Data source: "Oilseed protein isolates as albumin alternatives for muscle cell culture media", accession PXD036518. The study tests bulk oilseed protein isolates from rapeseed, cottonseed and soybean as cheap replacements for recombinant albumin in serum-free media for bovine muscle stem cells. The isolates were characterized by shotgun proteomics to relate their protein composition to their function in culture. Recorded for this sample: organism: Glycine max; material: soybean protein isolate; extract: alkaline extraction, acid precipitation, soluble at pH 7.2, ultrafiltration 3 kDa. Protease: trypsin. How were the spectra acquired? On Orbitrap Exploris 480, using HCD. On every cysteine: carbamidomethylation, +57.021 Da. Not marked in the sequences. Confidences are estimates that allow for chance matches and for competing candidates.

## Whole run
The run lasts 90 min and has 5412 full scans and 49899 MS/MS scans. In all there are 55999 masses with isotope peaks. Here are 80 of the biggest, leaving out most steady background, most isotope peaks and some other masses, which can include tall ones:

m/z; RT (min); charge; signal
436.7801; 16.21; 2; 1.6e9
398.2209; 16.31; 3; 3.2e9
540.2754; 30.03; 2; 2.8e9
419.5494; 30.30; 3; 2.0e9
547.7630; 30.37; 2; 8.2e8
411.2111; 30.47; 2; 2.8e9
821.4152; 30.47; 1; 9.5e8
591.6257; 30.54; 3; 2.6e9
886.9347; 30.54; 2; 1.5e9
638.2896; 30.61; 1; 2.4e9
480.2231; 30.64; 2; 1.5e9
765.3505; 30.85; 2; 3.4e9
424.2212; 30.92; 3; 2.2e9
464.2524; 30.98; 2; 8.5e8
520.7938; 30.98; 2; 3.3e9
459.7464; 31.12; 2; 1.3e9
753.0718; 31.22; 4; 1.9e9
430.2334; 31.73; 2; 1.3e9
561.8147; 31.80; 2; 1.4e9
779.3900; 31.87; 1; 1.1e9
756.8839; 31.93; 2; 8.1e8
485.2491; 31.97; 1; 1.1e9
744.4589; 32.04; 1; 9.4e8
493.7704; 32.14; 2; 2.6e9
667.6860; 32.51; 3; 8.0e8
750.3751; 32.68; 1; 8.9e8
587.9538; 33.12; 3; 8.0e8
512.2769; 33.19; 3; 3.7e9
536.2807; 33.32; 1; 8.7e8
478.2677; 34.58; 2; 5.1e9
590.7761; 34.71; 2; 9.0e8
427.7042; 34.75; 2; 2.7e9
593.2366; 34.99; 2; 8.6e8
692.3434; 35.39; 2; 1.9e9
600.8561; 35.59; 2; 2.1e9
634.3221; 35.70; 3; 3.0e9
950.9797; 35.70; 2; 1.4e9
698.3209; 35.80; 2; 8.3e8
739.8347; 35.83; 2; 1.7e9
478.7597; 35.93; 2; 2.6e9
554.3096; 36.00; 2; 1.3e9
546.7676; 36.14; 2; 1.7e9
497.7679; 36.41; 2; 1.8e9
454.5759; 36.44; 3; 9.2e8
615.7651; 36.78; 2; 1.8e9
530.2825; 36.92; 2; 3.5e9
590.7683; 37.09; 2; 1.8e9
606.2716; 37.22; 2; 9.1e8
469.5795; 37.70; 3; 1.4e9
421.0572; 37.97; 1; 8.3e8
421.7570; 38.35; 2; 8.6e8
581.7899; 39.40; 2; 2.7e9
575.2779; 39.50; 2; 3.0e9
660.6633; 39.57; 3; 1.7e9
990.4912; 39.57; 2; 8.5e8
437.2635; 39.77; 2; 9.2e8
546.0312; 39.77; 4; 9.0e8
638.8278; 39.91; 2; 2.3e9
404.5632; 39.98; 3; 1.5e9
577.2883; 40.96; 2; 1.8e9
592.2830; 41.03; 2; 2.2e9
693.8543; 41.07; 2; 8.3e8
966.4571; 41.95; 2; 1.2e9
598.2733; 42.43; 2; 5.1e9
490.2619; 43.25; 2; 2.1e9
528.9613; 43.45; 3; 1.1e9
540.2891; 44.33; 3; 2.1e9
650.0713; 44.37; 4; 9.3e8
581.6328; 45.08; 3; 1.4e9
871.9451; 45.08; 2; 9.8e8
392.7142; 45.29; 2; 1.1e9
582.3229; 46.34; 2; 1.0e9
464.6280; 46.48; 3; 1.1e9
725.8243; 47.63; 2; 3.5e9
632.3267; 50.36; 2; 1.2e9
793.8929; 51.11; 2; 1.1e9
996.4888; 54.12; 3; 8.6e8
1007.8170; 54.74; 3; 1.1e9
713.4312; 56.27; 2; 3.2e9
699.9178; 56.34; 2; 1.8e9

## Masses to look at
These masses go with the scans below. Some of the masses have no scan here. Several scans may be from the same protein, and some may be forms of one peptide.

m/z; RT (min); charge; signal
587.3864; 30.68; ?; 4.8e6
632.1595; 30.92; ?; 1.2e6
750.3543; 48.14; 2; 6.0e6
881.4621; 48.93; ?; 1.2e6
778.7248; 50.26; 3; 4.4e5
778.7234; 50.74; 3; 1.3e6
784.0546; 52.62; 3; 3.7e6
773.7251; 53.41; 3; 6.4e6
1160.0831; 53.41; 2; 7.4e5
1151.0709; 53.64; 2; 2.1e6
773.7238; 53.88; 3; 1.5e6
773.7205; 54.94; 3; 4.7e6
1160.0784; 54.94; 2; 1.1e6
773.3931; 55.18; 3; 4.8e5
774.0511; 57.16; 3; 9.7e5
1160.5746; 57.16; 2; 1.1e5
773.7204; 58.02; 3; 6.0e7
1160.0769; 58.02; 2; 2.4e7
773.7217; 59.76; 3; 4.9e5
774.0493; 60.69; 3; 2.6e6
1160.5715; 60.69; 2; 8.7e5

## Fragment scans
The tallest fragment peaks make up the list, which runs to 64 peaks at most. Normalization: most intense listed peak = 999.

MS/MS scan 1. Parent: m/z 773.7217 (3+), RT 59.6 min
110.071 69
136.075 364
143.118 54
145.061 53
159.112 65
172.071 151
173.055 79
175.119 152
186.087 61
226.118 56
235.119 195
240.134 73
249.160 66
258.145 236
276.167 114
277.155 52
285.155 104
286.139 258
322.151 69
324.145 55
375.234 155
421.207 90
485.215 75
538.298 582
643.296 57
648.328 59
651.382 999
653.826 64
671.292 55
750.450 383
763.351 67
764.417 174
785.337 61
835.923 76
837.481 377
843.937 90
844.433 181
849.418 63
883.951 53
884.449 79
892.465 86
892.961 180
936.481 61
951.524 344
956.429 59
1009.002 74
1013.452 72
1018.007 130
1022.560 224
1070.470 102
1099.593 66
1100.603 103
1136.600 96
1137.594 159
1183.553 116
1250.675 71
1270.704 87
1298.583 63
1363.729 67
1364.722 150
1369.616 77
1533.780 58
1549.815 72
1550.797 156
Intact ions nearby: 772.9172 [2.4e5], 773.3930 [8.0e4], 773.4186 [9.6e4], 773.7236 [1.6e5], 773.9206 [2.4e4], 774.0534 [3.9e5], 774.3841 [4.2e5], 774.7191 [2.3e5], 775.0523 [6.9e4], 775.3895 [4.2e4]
Possible peptides: {"NGIYSPHWN[Deamidated]LNANSVIYVTR": "75%", "NGIYSPHWNLN[Deamidated]ANSVIYVTR": "5%", "N[Deamidated]GIYSPHWNLNANSVIYVTR": "5%"}
Localization is not certain.
Labelled peaks for the first candidate: y1 = 175.119; y2 = 276.167; y3 = 375.234; y4 = 538.298; y5 = 651.382; y6 = 750.450; y7 = 837.481; y8 = 951.524; y9 = 1022.560; y10 = 1136.600; y12 = 1364.722; y13 = 1550.797; y14++ = 844.433; y15++ = 892.961; y16++ = 936.481; y17++ = 1018.007; b2 = 172.071; b3 = 285.155; b9 = 1070.470; b10 = 1183.553; y13-NH3 = 1533.780; y14-NH3++ = 835.923; y15-H2O++ = 883.951; y15-NH3++ = 884.449; y17-H2O++ = 1009.002; internal NA = 186.087; internal PH = 235.119; internal IY-CO = 249.160; internal IY = 277.155; internal SPH = 322.151; internal HW = 324.145; internal GIYS = 421.207; internal YSPH = 485.215; internal PHWN[Deamidated]LN = 763.351; H immonium = 110.071; Y immonium = 136.075

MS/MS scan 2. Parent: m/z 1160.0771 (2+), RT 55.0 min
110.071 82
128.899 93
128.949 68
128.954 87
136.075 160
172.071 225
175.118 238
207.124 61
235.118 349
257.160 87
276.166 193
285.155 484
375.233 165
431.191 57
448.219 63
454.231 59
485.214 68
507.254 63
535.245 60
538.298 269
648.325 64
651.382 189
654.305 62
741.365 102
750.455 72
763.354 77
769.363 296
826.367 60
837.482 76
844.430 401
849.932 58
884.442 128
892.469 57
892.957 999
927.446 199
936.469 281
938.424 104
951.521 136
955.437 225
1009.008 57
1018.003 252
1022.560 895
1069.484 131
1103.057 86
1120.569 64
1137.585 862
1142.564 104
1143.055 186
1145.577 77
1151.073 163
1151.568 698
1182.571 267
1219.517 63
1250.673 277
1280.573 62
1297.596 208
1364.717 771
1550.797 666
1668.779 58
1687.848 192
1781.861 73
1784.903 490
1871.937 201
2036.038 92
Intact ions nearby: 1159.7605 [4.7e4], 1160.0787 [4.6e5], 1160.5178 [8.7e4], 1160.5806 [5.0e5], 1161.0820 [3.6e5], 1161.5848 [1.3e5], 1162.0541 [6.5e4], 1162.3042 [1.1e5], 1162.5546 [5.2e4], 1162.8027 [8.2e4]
Possible peptides: {"NGIYSPHWNLN[Deamidated]ANSVIYVTR": "99%"}
Labelled peaks: y1 = 175.118; y2 = 276.166; y3 = 375.233; y4 = 538.298; y5 = 651.382; y6 = 750.455; y7 = 837.482; y8 = 951.521; y9 = 1022.560; y10 = 1137.585; y11 = 1250.673; y12 = 1364.717; y13 = 1550.797; y14 = 1687.848; y14++ = 844.430; y15 = 1784.903; y15++ = 892.957; y16 = 1871.937; y16++ = 936.469; y17++ = 1018.003; y19++ = 1103.057; b2 = 172.071; b3 = 285.155; b4 = 448.219; b5 = 535.245; b7 = 769.363; b8 = 955.437; b9 = 1069.484; b10 = 1182.571; b11 = 1297.596; b15 = 1668.779; b16 = 1781.861; y10-NH3 = 1120.569; y15-NH3++ = 884.442; y17-H2O++ = 1009.008; b4-NH3 = 431.191; b8-NH3 = 938.424; b11-NH3 = 1280.573; a3 = 257.160; a5 = 507.254; a7 = 741.365; a8 = 927.446; precursor-H2O++ = 1151.073; precursor-NH3++ = 1151.568; internal PH-CO = 207.124; internal PH = 235.118; internal YSPH = 485.214; internal PHWNL = 648.325; internal PHWNLN[Deamidated] = 763.354; H immonium = 110.071; Y immonium = 136.075

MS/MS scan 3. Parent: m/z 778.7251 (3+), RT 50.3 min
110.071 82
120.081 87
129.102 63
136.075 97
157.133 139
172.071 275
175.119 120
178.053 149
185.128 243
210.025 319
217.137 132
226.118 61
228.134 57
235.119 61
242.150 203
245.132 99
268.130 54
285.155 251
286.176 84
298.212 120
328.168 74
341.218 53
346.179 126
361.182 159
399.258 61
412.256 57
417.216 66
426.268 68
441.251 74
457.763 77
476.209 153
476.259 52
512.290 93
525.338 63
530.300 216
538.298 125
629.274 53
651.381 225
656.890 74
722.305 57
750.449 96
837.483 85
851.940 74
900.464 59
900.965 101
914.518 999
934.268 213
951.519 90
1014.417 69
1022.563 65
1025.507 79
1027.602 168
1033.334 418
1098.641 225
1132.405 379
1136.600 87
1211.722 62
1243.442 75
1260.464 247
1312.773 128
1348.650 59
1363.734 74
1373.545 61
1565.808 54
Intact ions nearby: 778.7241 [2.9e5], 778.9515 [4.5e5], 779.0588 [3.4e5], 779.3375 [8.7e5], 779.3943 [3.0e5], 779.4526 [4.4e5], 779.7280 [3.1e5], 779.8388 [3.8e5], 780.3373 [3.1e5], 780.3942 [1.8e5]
Relative to scan 2, this peptide measures about 15.01 Da heavier. Shared peaks include scan 2's b3, y1, y4, y5, y6, y7, y8 and y9. Moved by the same mass, divided by the ion's charge: scan 2's y13 to 1565.808, y14++ to 851.940, y15++ to 900.464, y17++ to 1025.507.
Possible peptides: {"NGIYSPHW[Oxidation]NLNANSVIYVTR": "85%"}
Labelled peaks: y1 = 175.119; y4 = 538.298; y5 = 651.381; y6 = 750.449; y7 = 837.483; y8 = 951.519; y8++ = 476.259; y9 = 1022.563; y10 = 1136.600; y12 = 1363.734; y13 = 1565.808; y14++ = 851.940; y15++ = 900.464; y17++ = 1025.507; b2 = 172.071; b3 = 285.155; b3-NH3 = 268.130; H immonium = 110.071; Y immonium = 136.075; y15++ M+1 = 900.965

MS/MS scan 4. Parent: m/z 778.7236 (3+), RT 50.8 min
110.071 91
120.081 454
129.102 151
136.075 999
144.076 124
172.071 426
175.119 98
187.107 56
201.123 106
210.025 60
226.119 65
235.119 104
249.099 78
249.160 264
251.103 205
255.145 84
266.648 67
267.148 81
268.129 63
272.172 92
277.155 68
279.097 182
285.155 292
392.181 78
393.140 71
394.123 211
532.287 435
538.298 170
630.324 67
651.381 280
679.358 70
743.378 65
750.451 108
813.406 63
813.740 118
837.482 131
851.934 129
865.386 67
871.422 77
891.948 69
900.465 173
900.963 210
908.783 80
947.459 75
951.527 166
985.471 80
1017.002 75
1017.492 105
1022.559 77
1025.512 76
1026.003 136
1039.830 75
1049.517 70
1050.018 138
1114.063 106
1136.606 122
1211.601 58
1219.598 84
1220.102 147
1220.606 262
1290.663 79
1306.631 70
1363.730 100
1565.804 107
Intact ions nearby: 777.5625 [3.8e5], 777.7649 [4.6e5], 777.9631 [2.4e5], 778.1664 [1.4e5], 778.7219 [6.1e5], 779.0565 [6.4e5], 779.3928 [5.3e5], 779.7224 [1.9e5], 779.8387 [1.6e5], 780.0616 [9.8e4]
The same precursor as scan 3 and at about the same time. The peaks in common include scan 3's y8, y9, y10, y12, y13, y14++, y15++ and y17++.
Possible peptides: {"NGIYSPHW[Oxidation]NLNANSVIYVTR": "85%"}
Labelled peaks: y1 = 175.119; y4 = 538.298; y5 = 651.381; y6 = 750.451; y7 = 837.482; y8 = 951.527; y9 = 1022.559; y10 = 1136.606; y12 = 1363.730; y13 = 1565.804; y14++ = 851.934; y15++ = 900.465; y17++ = 1025.512; b2 = 172.071; b3 = 285.155; y15-NH3++ = 891.948; y17-NH3++ = 1017.002; b3-H2O = 267.148; b3-NH3 = 268.129; a2 = 144.076; internal SV = 187.107; internal VT = 201.123; internal PH = 235.119; internal IY-CO = 249.160; internal YS = 251.103; internal IY = 277.155; H immonium = 110.071; Y immonium = 136.075; y15++ M+1 = 900.963

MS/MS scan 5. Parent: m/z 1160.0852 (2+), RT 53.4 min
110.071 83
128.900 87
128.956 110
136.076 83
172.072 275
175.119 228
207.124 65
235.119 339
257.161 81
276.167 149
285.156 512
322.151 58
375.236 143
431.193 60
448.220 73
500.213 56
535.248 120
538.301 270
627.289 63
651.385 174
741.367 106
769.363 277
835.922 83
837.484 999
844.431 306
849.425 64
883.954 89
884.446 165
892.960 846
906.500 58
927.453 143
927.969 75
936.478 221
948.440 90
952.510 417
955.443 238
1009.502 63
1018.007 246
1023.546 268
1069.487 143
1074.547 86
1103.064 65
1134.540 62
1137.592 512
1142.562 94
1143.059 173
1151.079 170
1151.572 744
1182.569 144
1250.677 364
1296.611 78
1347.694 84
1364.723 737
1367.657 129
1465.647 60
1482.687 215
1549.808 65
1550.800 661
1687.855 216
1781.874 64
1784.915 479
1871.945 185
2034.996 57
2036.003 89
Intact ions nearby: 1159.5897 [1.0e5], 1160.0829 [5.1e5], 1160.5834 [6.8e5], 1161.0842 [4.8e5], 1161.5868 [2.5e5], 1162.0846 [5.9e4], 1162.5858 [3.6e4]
The same precursor as scan 2, but 2 min earlier. A modification may sit on another residue here, which would move the fragments between the two sites. Shared peaks include scan 2's y14, y14++, y15, y15++, y16, y16++, y17++ and y19++.
Possible peptides: {"NGIYSPHWNLNAN[Deamidated]SVIYVTR": "90%"}
Labelled peaks: y1 = 175.119; y2 = 276.167; y3 = 375.236; y4 = 538.301; y5 = 651.385; y7 = 837.484; y8 = 952.510; y9 = 1023.546; y10 = 1137.592; y11 = 1250.677; y12 = 1364.723; y13 = 1550.800; y14 = 1687.855; y14++ = 844.431; y15 = 1784.915; y15++ = 892.960; y16 = 1871.945; y16++ = 936.478; y17 = 2034.996; y17++ = 1018.007; y18++ = 1074.547; y19++ = 1103.064; b2 = 172.072; b3 = 285.156; b4 = 448.220; b5 = 535.248; b7 = 769.363; b8 = 955.443; b9 = 1069.487; b10 = 1182.569; b11 = 1296.611; b12 = 1367.657; b13 = 1482.687; b16 = 1781.874; y12-NH3 = 1347.694; y14-NH3++ = 835.922; y15-H2O++ = 883.954; y15-NH3++ = 884.446; y16-NH3++ = 927.969; y17-NH3++ = 1009.502; b4-NH3 = 431.193; b13-NH3 = 1465.647; a3 = 257.161; a7 = 741.367; a8 = 927.453; precursor-H2O++ = 1151.079; precursor-NH3++ = 1151.572; internal PH-CO = 207.124; internal PH = 235.119; internal SPH = 322.151; H immonium = 110.071; Y immonium = 136.076; y17 M+1 = 2036.003

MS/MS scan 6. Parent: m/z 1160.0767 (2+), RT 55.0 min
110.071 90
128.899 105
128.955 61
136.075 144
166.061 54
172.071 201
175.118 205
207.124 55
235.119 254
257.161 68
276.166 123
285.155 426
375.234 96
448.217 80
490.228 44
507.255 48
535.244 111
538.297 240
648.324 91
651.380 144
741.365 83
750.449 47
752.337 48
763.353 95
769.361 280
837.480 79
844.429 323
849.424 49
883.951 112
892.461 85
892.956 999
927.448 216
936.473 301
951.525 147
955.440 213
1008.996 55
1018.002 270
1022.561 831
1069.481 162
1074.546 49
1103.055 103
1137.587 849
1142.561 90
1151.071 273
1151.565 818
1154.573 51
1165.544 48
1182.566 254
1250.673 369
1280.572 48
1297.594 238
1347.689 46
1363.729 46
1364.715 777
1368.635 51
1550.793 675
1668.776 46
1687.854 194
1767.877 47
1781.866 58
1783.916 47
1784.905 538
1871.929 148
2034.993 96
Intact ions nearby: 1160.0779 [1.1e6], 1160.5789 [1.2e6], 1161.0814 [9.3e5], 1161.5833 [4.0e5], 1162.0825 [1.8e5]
Same precursor as scan 2 and at about the same time. The peaks in common include that scan's y14, y14++, y15, y15++, y16, y16++, y17++ and y19++.
Possible peptides: {"NGIYSPHWNLN[Deamidated]ANSVIYVTR": "99%"}
Labelled peaks: y1 = 175.118; y2 = 276.166; y3 = 375.234; y4 = 538.297; y5 = 651.380; y6 = 750.449; y7 = 837.480; y8 = 951.525; y9 = 1022.561; y10 = 1137.587; y11 = 1250.673; y12 = 1364.715; y13 = 1550.793; y14 = 1687.854; y14++ = 844.429; y15 = 1784.905; y15++ = 892.956; y16 = 1871.929; y16++ = 936.473; y17 = 2034.993; y17++ = 1018.002; y18++ = 1074.546; y19++ = 1103.055; b2 = 172.071; b3 = 285.155; b4 = 448.217; b5 = 535.244; b7 = 769.361; b8 = 955.440; b9 = 1069.481; b10 = 1182.566; b11 = 1297.594; b12 = 1368.635; b15 = 1668.776; b16 = 1781.866; y12-NH3 = 1347.689; y15-NH3 = 1767.877; y15-H2O++ = 883.951; y17-H2O++ = 1008.996; b7-NH3 = 752.337; b10-NH3 = 1165.544; b11-NH3 = 1280.572; a3 = 257.161; a5 = 507.255; a7 = 741.365; a8 = 927.448; a10 = 1154.573; precursor-H2O++ = 1151.071; precursor-NH3++ = 1151.565; internal PH-CO = 207.124; internal PH = 235.119; internal PHWNL = 648.324; internal PHWNLN[Deamidated] = 763.353; H immonium = 110.071; Y immonium = 136.075

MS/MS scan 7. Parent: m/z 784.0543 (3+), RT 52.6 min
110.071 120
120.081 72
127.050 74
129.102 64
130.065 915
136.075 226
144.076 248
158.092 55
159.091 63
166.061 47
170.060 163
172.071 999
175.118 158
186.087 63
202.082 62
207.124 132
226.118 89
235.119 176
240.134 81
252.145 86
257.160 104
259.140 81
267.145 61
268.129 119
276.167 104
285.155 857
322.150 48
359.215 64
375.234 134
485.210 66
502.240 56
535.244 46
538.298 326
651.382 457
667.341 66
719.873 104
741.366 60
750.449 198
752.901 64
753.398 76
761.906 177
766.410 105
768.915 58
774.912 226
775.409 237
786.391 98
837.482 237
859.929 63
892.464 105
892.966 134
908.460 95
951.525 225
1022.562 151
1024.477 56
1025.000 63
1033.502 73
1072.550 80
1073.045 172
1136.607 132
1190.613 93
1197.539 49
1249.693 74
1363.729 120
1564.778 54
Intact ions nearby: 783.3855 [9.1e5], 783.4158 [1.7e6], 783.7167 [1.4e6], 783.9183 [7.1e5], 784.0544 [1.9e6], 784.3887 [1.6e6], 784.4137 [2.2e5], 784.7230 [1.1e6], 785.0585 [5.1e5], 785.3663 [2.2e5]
Compared with scan 3, this peptide measures about 15.99 Da heavier. Recurring here: that scan's y4, y5, y6, y7, y8, y9, y10 and y12. Moved by the same mass, divided by the ion's charge: scan 3's y14++ to 859.929, y15++ to 908.460, y17++ to 1033.502.
Possible peptides: {"NGIYSPHW[Dioxidation]NLNANSVIYVTR": "85%"}
Labelled peaks: y1 = 175.118; y2 = 276.167; y3 = 375.234; y4 = 538.298; y5 = 651.382; y6 = 750.449; y7 = 837.482; y8 = 951.525; y9 = 1022.562; y10 = 1136.607; y11 = 1249.693; y12 = 1363.729; y14++ = 859.929; y15++ = 908.460; y17++ = 1033.502; b2 = 172.071; b3 = 285.155; y1-NH3 = 158.092; y2-NH3 = 259.140; y13-NH3 = 1564.778; y17-NH3++ = 1025.000; b3-H2O = 267.145; b3-NH3 = 268.129; b8-H2O++ = 485.210; b10-NH3 = 1197.539; a2 = 144.076; a3 = 257.160; internal NA = 186.087; internal NS = 202.082; internal PH-CO = 207.124; internal PH = 235.119; internal SPH = 322.150; H immonium = 110.071; Y immonium = 136.075; W immonium = 159.091

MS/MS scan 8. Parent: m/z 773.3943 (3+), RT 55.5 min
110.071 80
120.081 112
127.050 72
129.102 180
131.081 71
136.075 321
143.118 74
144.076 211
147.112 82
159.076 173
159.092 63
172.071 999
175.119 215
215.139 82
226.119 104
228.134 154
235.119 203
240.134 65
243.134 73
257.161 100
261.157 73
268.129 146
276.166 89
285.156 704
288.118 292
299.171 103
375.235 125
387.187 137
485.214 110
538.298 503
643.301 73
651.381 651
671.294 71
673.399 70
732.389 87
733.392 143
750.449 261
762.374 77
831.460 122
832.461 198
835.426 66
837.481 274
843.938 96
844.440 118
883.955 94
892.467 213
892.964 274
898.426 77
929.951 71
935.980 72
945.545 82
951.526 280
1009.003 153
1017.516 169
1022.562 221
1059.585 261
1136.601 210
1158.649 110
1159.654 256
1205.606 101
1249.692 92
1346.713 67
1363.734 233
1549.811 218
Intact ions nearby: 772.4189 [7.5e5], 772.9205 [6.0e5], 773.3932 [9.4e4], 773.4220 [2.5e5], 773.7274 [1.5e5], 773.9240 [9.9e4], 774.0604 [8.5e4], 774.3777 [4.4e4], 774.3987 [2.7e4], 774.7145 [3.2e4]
Compared with scan 6, the neutral mass is about 0.98 Da lighter. Shared peaks include that scan's y2, y3, y4, y5, y6, y7, y8 and y9. Shifted by that mass, divided by the ion's charge: that scan's y10 to 1136.601, y11 to 1249.692, y12 to 1363.734, y13 to 1549.811, y14++ to 843.938.
Possible peptides: {"NGIYSPHWNLNANSVIYVTR": "99%"}
Labelled peaks: y1 = 175.119; y2 = 276.166; y3 = 375.235; y4 = 538.298; y5 = 651.381; y6 = 750.449; y7 = 837.481; y8 = 951.526; y9 = 1022.562; y10 = 1136.601; y11 = 1249.692; y12 = 1363.734; y13 = 1549.811; y14++ = 843.938; y15++ = 892.467; y16++ = 935.980; y17++ = 1017.516; b2 = 172.071; b3 = 285.156; y12-NH3 = 1346.713; y14-NH3++ = 835.426; y15-NH3++ = 883.955; y17-NH3++ = 1009.003; b3-NH3 = 268.129; a2 = 144.076; a3 = 257.161; internal NL = 228.134; internal PH = 235.119; internal LNA = 299.171; internal YSPH = 485.214; H immonium = 110.071; Y immonium = 136.075; W immonium = 159.092; y14++ M+1 = 844.440; y15++ M+1 = 892.964
Probable co-eluting peptide: SAEVVNIVTQELGGK, charge 2, m/z 772.42; its peaks: y1 = 147.112; b2 = 159.076; y3 = 261.157; b3 = 288.118; b4 = 387.187; y7 = 732.389; y8 = 831.460

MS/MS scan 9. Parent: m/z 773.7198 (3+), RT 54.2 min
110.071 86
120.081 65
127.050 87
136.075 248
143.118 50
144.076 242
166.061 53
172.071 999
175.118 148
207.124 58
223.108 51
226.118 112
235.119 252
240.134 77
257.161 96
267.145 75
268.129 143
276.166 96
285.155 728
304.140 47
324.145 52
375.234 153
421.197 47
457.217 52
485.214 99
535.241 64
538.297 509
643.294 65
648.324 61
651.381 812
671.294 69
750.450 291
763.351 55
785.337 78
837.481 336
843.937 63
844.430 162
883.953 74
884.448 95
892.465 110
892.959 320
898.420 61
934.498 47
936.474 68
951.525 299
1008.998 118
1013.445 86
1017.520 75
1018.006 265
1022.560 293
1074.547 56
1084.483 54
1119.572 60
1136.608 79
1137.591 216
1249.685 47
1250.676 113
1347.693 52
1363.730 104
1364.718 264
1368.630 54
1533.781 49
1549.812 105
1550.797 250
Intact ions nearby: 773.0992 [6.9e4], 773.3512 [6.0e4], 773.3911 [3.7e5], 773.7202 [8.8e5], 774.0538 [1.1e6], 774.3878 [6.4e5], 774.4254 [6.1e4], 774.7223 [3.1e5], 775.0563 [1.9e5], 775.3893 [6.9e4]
The same neutral mass as scan 6, at another charge. Shared peaks include scan 6's y11, y12, y13, y14++, y15++, y16++, y17++ and y18++.
Possible peptides: {"NGIYSPHWNLN[Deamidated]ANSVIYVTR": "65%", "NGIYSPHWN[Deamidated]LNANSVIYVTR": "30%"}
Localization is not certain.
Labelled peaks for the first candidate: y1 = 175.118; y2 = 276.166; y3 = 375.234; y4 = 538.297; y5 = 651.381; y6 = 750.450; y7 = 837.481; y8 = 951.525; y9 = 1022.560; y10 = 1137.591; y11 = 1250.676; y12 = 1364.718; y13 = 1550.797; y14++ = 844.430; y15++ = 892.959; y16++ = 936.474; y17++ = 1018.006; y18++ = 1074.547; b2 = 172.071; b3 = 285.155; b12 = 1368.630; y8-NH3 = 934.498; y10-H2O = 1119.572; y12-NH3 = 1347.693; y13-NH3 = 1533.781; y15-H2O++ = 883.953; y15-NH3++ = 884.448; y17-H2O++ = 1008.998; b3-H2O = 267.145; b3-NH3 = 268.129; a2 = 144.076; a3 = 257.161; internal PH-CO = 207.124; internal PH = 235.119; internal HW = 324.145; internal PHW = 421.197; internal YSPH = 485.214; internal PHWN = 535.241; internal PHWNL = 648.324; internal PHWNLN[Deamidated] = 763.351; H immonium = 110.071; Y immonium = 136.075

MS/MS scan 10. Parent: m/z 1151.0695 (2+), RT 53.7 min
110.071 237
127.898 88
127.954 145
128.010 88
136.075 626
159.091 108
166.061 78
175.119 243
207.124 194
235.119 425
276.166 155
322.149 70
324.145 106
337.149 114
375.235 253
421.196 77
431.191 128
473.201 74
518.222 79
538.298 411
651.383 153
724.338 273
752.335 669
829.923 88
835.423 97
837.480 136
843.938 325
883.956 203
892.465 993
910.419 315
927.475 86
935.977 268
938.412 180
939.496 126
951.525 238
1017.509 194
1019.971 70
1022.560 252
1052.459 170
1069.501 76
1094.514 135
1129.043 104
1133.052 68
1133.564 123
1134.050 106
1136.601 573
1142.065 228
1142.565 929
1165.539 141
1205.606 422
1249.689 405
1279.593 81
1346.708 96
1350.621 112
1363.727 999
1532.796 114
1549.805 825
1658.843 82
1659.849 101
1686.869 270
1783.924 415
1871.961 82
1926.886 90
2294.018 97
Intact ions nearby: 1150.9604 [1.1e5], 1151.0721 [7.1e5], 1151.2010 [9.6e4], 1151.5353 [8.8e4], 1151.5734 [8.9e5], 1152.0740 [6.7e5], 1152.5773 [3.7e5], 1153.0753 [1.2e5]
Relative to scan 8, the neutral mass is about 17.04 Da lighter. Shared peaks include scan 8's y10, y11, y12, y13, y14++, y15++, y16++ and y17++.
Possible peptides: {"N[Ammonia-loss]GIYSPHWNLNANSVIYVTR": "70%"}
Labelled peaks: y1 = 175.119; y2 = 276.166; y3 = 375.235; y4 = 538.298; y5 = 651.383; y7 = 837.480; y8 = 951.525; y9 = 1022.560; y10 = 1136.601; y11 = 1249.689; y12 = 1363.727; y13 = 1549.805; y14 = 1686.869; y14++ = 843.938; y15 = 1783.924; y15++ = 892.465; y16++ = 935.977; y17++ = 1017.509; b4 = 431.191; b5 = 518.222; b7 = 752.335; b8 = 938.412; b9 = 1052.459; b10 = 1165.539; b11 = 1279.593; b12 = 1350.621; y12-NH3 = 1346.708; y13-NH3 = 1532.796; y14-NH3++ = 835.423; y15-NH3++ = 883.956; y16-NH3++ = 927.475; a7 = 724.338; a8 = 910.419; precursor-H2O++ = 1142.065; precursor-NH3++ = 1142.565; internal PH-CO = 207.124; internal PH = 235.119; internal SPH = 322.149; internal HW = 324.145; internal PHW = 421.196; H immonium = 110.071; Y immonium = 136.075; W immonium = 159.091

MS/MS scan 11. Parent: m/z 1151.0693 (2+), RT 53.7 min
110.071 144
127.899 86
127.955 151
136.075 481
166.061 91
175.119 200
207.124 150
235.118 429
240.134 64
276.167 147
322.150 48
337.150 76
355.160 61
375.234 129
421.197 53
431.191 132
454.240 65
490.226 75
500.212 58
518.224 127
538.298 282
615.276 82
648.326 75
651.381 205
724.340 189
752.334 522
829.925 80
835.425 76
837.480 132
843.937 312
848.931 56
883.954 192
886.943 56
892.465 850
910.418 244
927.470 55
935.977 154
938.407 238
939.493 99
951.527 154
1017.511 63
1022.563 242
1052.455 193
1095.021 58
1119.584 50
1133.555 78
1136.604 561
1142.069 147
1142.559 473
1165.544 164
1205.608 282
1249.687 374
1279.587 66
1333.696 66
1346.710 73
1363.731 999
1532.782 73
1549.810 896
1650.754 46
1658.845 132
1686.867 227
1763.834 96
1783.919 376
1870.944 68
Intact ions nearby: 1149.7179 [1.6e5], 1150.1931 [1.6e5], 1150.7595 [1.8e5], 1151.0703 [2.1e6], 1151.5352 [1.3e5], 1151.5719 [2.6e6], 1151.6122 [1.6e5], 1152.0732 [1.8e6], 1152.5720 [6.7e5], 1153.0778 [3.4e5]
Compared with scan 8, the neutral mass is about 17.04 Da lighter. The peaks in common include that scan's y10, y11, y12, y13, y14++, y15++, y16++ and y17++.
Possible peptides: {"N[Ammonia-loss]GIYSPHWNLNANSVIYVTR": "70%"}
Labelled peaks: y1 = 175.119; y2 = 276.167; y3 = 375.234; y4 = 538.298; y5 = 651.381; y7 = 837.480; y8 = 951.527; y9 = 1022.563; y10 = 1136.604; y11 = 1249.687; y12 = 1363.731; y13 = 1549.810; y14 = 1686.867; y14++ = 843.937; y15 = 1783.919; y15++ = 892.465; y16 = 1870.944; y16++ = 935.977; y17++ = 1017.511; b4 = 431.191; b5 = 518.224; b6 = 615.276; b7 = 752.334; b8 = 938.407; b9 = 1052.455; b10 = 1165.544; b11 = 1279.587; b15 = 1650.754; b16 = 1763.834; y10-NH3 = 1119.584; y12-NH3 = 1346.710; y13-NH3 = 1532.782; y14-NH3++ = 835.425; y15-NH3++ = 883.954; y16-NH3++ = 927.470; b5-H2O = 500.212; a3 = 240.134; a5 = 490.226; a7 = 724.340; a8 = 910.418; precursor-H2O++ = 1142.069; precursor-NH3++ = 1142.559; internal PH-CO = 207.124; internal PH = 235.118; internal SPH = 322.150; internal PHW = 421.197; internal PHWNL = 648.326; H immonium = 110.071; Y immonium = 136.075

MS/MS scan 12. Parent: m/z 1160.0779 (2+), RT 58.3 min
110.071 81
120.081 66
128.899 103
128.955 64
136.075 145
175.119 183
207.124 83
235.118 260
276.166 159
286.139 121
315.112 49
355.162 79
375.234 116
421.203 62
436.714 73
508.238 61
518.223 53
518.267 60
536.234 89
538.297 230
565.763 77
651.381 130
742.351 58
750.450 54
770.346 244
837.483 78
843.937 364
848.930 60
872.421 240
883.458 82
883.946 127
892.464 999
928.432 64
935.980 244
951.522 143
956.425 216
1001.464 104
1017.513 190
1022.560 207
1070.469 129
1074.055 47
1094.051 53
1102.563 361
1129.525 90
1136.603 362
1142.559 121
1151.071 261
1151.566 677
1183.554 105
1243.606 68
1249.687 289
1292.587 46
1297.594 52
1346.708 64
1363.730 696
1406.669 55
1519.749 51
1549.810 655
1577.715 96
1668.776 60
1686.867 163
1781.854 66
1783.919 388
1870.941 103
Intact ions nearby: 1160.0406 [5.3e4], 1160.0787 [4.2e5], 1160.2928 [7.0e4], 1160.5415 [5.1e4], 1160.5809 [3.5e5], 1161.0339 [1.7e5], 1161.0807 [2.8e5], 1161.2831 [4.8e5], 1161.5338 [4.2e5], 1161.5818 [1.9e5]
Same precursor as scan 2, but 3 min later. A modification may sit on another residue here, which would move the fragments between the two sites. Shared peaks include that scan's y2, y3, y4, y5, y6, y7, y8 and y9.
Possible peptides: {"N[Deamidated]GIYSPHWNLNANSVIYVTR": "99%"}
Labelled peaks: y1 = 175.119; y2 = 276.166; y3 = 375.234; y4 = 538.297; y5 = 651.381; y6 = 750.450; y7 = 837.483; y8 = 951.522; y9 = 1022.560; y10 = 1136.603; y11 = 1249.687; y12 = 1363.730; y13 = 1549.810; y14 = 1686.867; y14++ = 843.937; y15 = 1783.919; y15++ = 892.464; y16 = 1870.941; y16++ = 935.980; y17++ = 1017.513; y18++ = 1074.055; y19++ = 1102.563; b3 = 286.139; b5 = 536.234; b7 = 770.346; b8 = 956.425; b9 = 1070.469; b10 = 1183.554; b11 = 1297.594; b15 = 1668.776; b16 = 1781.854; y12-NH3 = 1346.708; y15-H2O++ = 883.458; y15-NH3++ = 883.946; y19-NH3++ = 1094.051; b5-H2O = 518.223; a5 = 508.238; a7 = 742.351; a8 = 928.432; precursor-H2O++ = 1151.071; precursor-NH3++ = 1151.566; internal PH-CO = 207.124; internal PH = 235.118; H immonium = 110.071; Y immonium = 136.075

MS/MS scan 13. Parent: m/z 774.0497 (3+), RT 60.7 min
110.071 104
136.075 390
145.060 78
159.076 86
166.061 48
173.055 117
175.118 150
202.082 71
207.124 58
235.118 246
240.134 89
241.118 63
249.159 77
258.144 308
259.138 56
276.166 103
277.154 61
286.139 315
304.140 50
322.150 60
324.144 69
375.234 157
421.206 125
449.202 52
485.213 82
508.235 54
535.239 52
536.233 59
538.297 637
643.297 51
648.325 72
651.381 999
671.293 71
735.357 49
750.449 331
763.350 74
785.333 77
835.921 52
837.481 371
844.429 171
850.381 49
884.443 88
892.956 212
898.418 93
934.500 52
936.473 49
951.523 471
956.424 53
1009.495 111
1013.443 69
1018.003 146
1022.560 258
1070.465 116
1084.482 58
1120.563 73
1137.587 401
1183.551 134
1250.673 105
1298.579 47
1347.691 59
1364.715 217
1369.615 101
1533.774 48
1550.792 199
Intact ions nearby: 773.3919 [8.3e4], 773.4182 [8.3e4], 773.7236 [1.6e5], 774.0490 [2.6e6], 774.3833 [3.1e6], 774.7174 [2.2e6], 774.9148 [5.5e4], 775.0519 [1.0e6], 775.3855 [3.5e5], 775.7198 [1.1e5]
Against scan 5, this peptide measures about 0.97 Da heavier. The peaks in common include scan 5's y10, y11, y12, y13, y14++, y15++, y16++ and y17++. Moved by the same mass: scan 5's b4 to 449.202, b5 to 536.233, b8 to 956.424, b9 to 1070.465, b10 to 1183.551.
Possible peptides: {"N[Deamidated]GIYSPHWNLN[Deamidated]ANSVIYVTR": "95%"}
Labelled peaks: y1 = 175.118; y2 = 276.166; y3 = 375.234; y4 = 538.297; y5 = 651.381; y6 = 750.449; y7 = 837.481; y8 = 951.523; y9 = 1022.560; y10 = 1137.587; y11 = 1250.673; y12 = 1364.715; y13 = 1550.792; y14++ = 844.429; y15++ = 892.956; y16++ = 936.473; y17++ = 1018.003; b2 = 173.055; b3 = 286.139; b4 = 449.202; b5 = 536.233; b8 = 956.424; b9 = 1070.465; b10 = 1183.551; b11 = 1298.579; b12 = 1369.615; y2-NH3 = 259.138; y8-NH3 = 934.500; y10-NH3 = 1120.563; y12-NH3 = 1347.691; y13-NH3 = 1533.774; y14-NH3++ = 835.921; y15-NH3++ = 884.443; y17-NH3++ = 1009.495; a2 = 145.060; a3 = 258.144; a4 = 421.206; a5 = 508.235; internal NS = 202.082; internal PH-CO = 207.124; internal PH = 235.118; internal IY-CO = 249.159; internal IY = 277.154; internal SPH-H2O = 304.140; internal SPH = 322.150; internal HW = 324.144; internal YSPH = 485.213; internal PHWN = 535.239; internal PHWNL = 648.325; internal PHWNLN[Deamidated] = 763.350; H immonium = 110.071; Y immonium = 136.075

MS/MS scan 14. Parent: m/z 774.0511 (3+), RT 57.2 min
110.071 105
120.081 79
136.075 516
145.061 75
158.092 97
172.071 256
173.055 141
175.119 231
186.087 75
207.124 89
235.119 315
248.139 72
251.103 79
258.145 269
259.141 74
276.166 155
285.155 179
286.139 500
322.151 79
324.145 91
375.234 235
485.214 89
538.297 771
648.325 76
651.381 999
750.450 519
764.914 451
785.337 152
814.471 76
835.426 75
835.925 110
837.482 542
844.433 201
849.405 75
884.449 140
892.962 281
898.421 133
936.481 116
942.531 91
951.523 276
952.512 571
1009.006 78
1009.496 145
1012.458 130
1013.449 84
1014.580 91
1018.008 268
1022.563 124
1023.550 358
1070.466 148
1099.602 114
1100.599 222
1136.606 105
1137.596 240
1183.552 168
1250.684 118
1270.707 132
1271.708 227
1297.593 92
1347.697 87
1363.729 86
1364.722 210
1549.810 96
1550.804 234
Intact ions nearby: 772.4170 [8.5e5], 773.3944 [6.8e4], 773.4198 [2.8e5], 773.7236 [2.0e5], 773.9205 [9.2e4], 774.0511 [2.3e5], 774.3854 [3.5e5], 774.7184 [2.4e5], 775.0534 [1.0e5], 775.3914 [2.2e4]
The same precursor as scan 13, but 3 min earlier. A modification may sit on another residue here, which would move the fragments between the two sites. The peaks in common include scan 13's y10, y11, y12, y13, y14++, y15++, y16++ and y17++.
Possible peptides: {"N[Deamidated]GIYSPHWNLNAN[Deamidated]SVIYVTR": "85%", "N[Deamidated]GIYSPHWNLN[Deamidated]ANSVIYVTR": "5%"}
Localization is not certain.
Labelled peaks for the first candidate: y1 = 175.119; y2 = 276.166; y3 = 375.234; y4 = 538.297; y5 = 651.381; y6 = 750.450; y7 = 837.482; y8 = 952.512; y9 = 1023.550; y10 = 1137.596; y11 = 1250.684; y12 = 1364.722; y13 = 1550.804; y14++ = 844.433; y15++ = 892.962; y16++ = 936.481; y17++ = 1018.008; b2 = 173.055; b3 = 286.139; b9 = 1070.466; b10 = 1183.552; b11 = 1297.593; y1-NH3 = 158.092; y2-NH3 = 259.141; y12-NH3 = 1347.697; y14-H2O++ = 835.426; y14-NH3++ = 835.925; y15-NH3++ = 884.449; y17-H2O++ = 1009.006; y17-NH3++ = 1009.496; a2 = 145.061; a3 = 258.145; internal NA = 186.087; internal PH-CO = 207.124; internal PH = 235.119; internal YS = 251.103; internal SPH = 322.151; internal HW = 324.145; internal YSPH = 485.214; internal PHWNL = 648.325; H immonium = 110.071; Y immonium = 136.075

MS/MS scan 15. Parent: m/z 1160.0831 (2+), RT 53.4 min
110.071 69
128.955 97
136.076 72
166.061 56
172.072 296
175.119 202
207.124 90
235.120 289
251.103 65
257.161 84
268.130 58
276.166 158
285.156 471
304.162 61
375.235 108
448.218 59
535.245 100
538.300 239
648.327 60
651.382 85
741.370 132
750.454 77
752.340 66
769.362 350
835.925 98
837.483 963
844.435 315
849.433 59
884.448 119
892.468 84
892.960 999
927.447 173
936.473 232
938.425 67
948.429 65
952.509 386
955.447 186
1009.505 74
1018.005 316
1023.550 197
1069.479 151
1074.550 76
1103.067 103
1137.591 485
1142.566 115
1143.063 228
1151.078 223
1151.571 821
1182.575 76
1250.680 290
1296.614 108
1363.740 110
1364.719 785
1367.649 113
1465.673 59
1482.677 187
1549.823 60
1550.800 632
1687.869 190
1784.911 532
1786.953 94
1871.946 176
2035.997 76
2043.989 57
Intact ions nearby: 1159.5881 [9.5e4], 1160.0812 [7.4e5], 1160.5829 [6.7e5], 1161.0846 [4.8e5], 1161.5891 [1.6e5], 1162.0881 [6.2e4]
The same precursor as scan 5 and at about the same time. Shared peaks include scan 5's y14++, y15, y15++, y16, y16++, y17++, y18++ and y19++.
Possible peptides: {"NGIYSPHWNLNAN[Deamidated]SVIYVTR": "99%"}
Labelled peaks: y1 = 175.119; y2 = 276.166; y3 = 375.235; y4 = 538.300; y5 = 651.382; y6 = 750.454; y7 = 837.483; y8 = 952.509; y9 = 1023.550; y10 = 1137.591; y11 = 1250.680; y12 = 1364.719; y13 = 1550.800; y14 = 1687.869; y14++ = 844.435; y15 = 1784.911; y15++ = 892.960; y16 = 1871.946; y16++ = 936.473; y17++ = 1018.005; y18++ = 1074.550; y19++ = 1103.067; b2 = 172.072; b3 = 285.156; b4 = 448.218; b5 = 535.245; b7 = 769.362; b8 = 955.447; b9 = 1069.479; b10 = 1182.575; b11 = 1296.614; b12 = 1367.649; b13 = 1482.677; b18 = 2043.989; y14-NH3++ = 835.925; y15-NH3++ = 884.448; b3-NH3 = 268.130; b7-NH3 = 752.340; b8-NH3 = 938.425; a3 = 257.161; a7 = 741.370; a8 = 927.447; precursor-H2O++ = 1151.078; precursor-NH3++ = 1151.571; internal PH-CO = 207.124; internal PH = 235.120; internal YS = 251.103; internal PHWNL = 648.327; H immonium = 110.071; Y immonium = 136.076

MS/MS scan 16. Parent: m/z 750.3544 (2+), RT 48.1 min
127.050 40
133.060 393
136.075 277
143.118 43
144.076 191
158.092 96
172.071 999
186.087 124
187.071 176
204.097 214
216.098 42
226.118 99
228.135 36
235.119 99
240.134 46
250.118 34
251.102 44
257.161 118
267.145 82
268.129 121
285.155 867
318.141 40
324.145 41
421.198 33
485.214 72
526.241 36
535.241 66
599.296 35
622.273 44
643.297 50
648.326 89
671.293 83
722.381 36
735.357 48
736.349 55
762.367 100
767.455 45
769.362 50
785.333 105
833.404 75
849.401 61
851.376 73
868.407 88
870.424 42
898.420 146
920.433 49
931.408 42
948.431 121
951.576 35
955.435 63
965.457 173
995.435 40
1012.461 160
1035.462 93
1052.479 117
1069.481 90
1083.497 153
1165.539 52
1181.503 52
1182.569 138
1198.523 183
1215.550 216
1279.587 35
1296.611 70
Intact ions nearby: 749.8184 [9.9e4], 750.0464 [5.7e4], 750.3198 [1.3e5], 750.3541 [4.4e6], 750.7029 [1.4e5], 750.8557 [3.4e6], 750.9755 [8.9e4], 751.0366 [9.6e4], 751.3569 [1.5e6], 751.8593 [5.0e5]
Compared with scan 8, this peptide measures about 818.47 Da lighter. Recurring here: that scan's b2 and b3. Moved by the same mass: that scan's y8 to 133.060 (y1 here), y9 to 204.097 (y2 here), y10 to 318.141 (y3 here).
Possible peptides: {"NGIYSPHWNLNAN": "99%"}
Labelled peaks: y1 = 133.060; y2 = 204.097; y3 = 318.141; y7 = 868.407; y8 = 965.457; y9 = 1052.479; y10 = 1215.550; b2 = 172.071; b3 = 285.155; b7 = 769.362; b8 = 955.435; b9 = 1069.481; b10 = 1182.569; b11 = 1296.611; y2-H2O = 186.087; y2-NH3 = 187.071; y7-NH3 = 851.376; y8-NH3 = 948.431; y9-NH3 = 1035.462; y10-NH3 = 1198.523; b3-H2O = 267.145; b3-NH3 = 268.129; b9-H2O++ = 526.241; b10-NH3 = 1165.539; b11-NH3 = 1279.587; a2 = 144.076; a3 = 257.161; internal NL = 228.135; internal PH = 235.119; internal YS = 251.102; internal HW = 324.145; internal PHW = 421.198; internal YSPH = 485.214; internal PHWN = 535.241; internal PHWNL = 648.326; internal PHWNLN = 762.367; Y immonium = 136.075

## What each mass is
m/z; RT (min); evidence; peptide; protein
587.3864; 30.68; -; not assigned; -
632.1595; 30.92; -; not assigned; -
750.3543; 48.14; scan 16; NGIYSPHWNLNAN; GY4
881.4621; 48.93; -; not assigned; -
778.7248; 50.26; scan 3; NGIYSPHW[Oxidation]NLNANSVIYVTR; GY4
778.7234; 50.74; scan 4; NGIYSPHW[Oxidation]NLNANSVIYVTR; GY4
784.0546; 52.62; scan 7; NGIYSPHW[Dioxidation]NLNANSVIYVTR; GY4
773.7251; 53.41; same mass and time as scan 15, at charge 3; NGIYSPHWNLNAN[Deamidated]SVIYVTR; GY4
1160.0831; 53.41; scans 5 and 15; NGIYSPHWNLNAN[Deamidated]SVIYVTR; GY4
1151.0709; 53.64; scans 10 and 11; N[Ammonia-loss]GIYSPHWNLNANSVIYVTR (uncertain); GY4, if the peptide is right
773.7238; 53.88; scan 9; NGIYSPHWNLN[Deamidated]ANSVIYVTR (site uncertain); GY4
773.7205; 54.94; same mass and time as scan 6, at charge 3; NGIYSPHWNLN[Deamidated]ANSVIYVTR; GY4
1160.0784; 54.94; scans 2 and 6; NGIYSPHWNLN[Deamidated]ANSVIYVTR; GY4
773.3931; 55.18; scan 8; NGIYSPHWNLNANSVIYVTR; GY4
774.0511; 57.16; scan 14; N[Deamidated]GIYSPHWNLNAN[Deamidated]SVIYVTR (site uncertain); GY4
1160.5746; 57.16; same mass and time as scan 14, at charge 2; N[Deamidated]GIYSPHWNLNAN[Deamidated]SVIYVTR (site uncertain); GY4
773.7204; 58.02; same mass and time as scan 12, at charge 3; N[Deamidated]GIYSPHWNLNANSVIYVTR; GY4
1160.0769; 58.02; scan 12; N[Deamidated]GIYSPHWNLNANSVIYVTR; GY4
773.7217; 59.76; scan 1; NGIYSPHWN[Deamidated]LNANSVIYVTR (site uncertain); GY4
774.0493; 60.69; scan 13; N[Deamidated]GIYSPHWNLN[Deamidated]ANSVIYVTR; GY4
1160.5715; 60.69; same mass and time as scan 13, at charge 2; N[Deamidated]GIYSPHWNLN[Deamidated]ANSVIYVTR; GY4

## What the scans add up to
- Scans 1, 2, 3, 4, 5, 6, 7, 8, 9, 12, 13, 14, 15 and 16: 2 peptides of Glycinin G4 (GY4, P02858). These scans cover residues 435-454 of its 563 residues. Scans 10 and 11 may belong here too.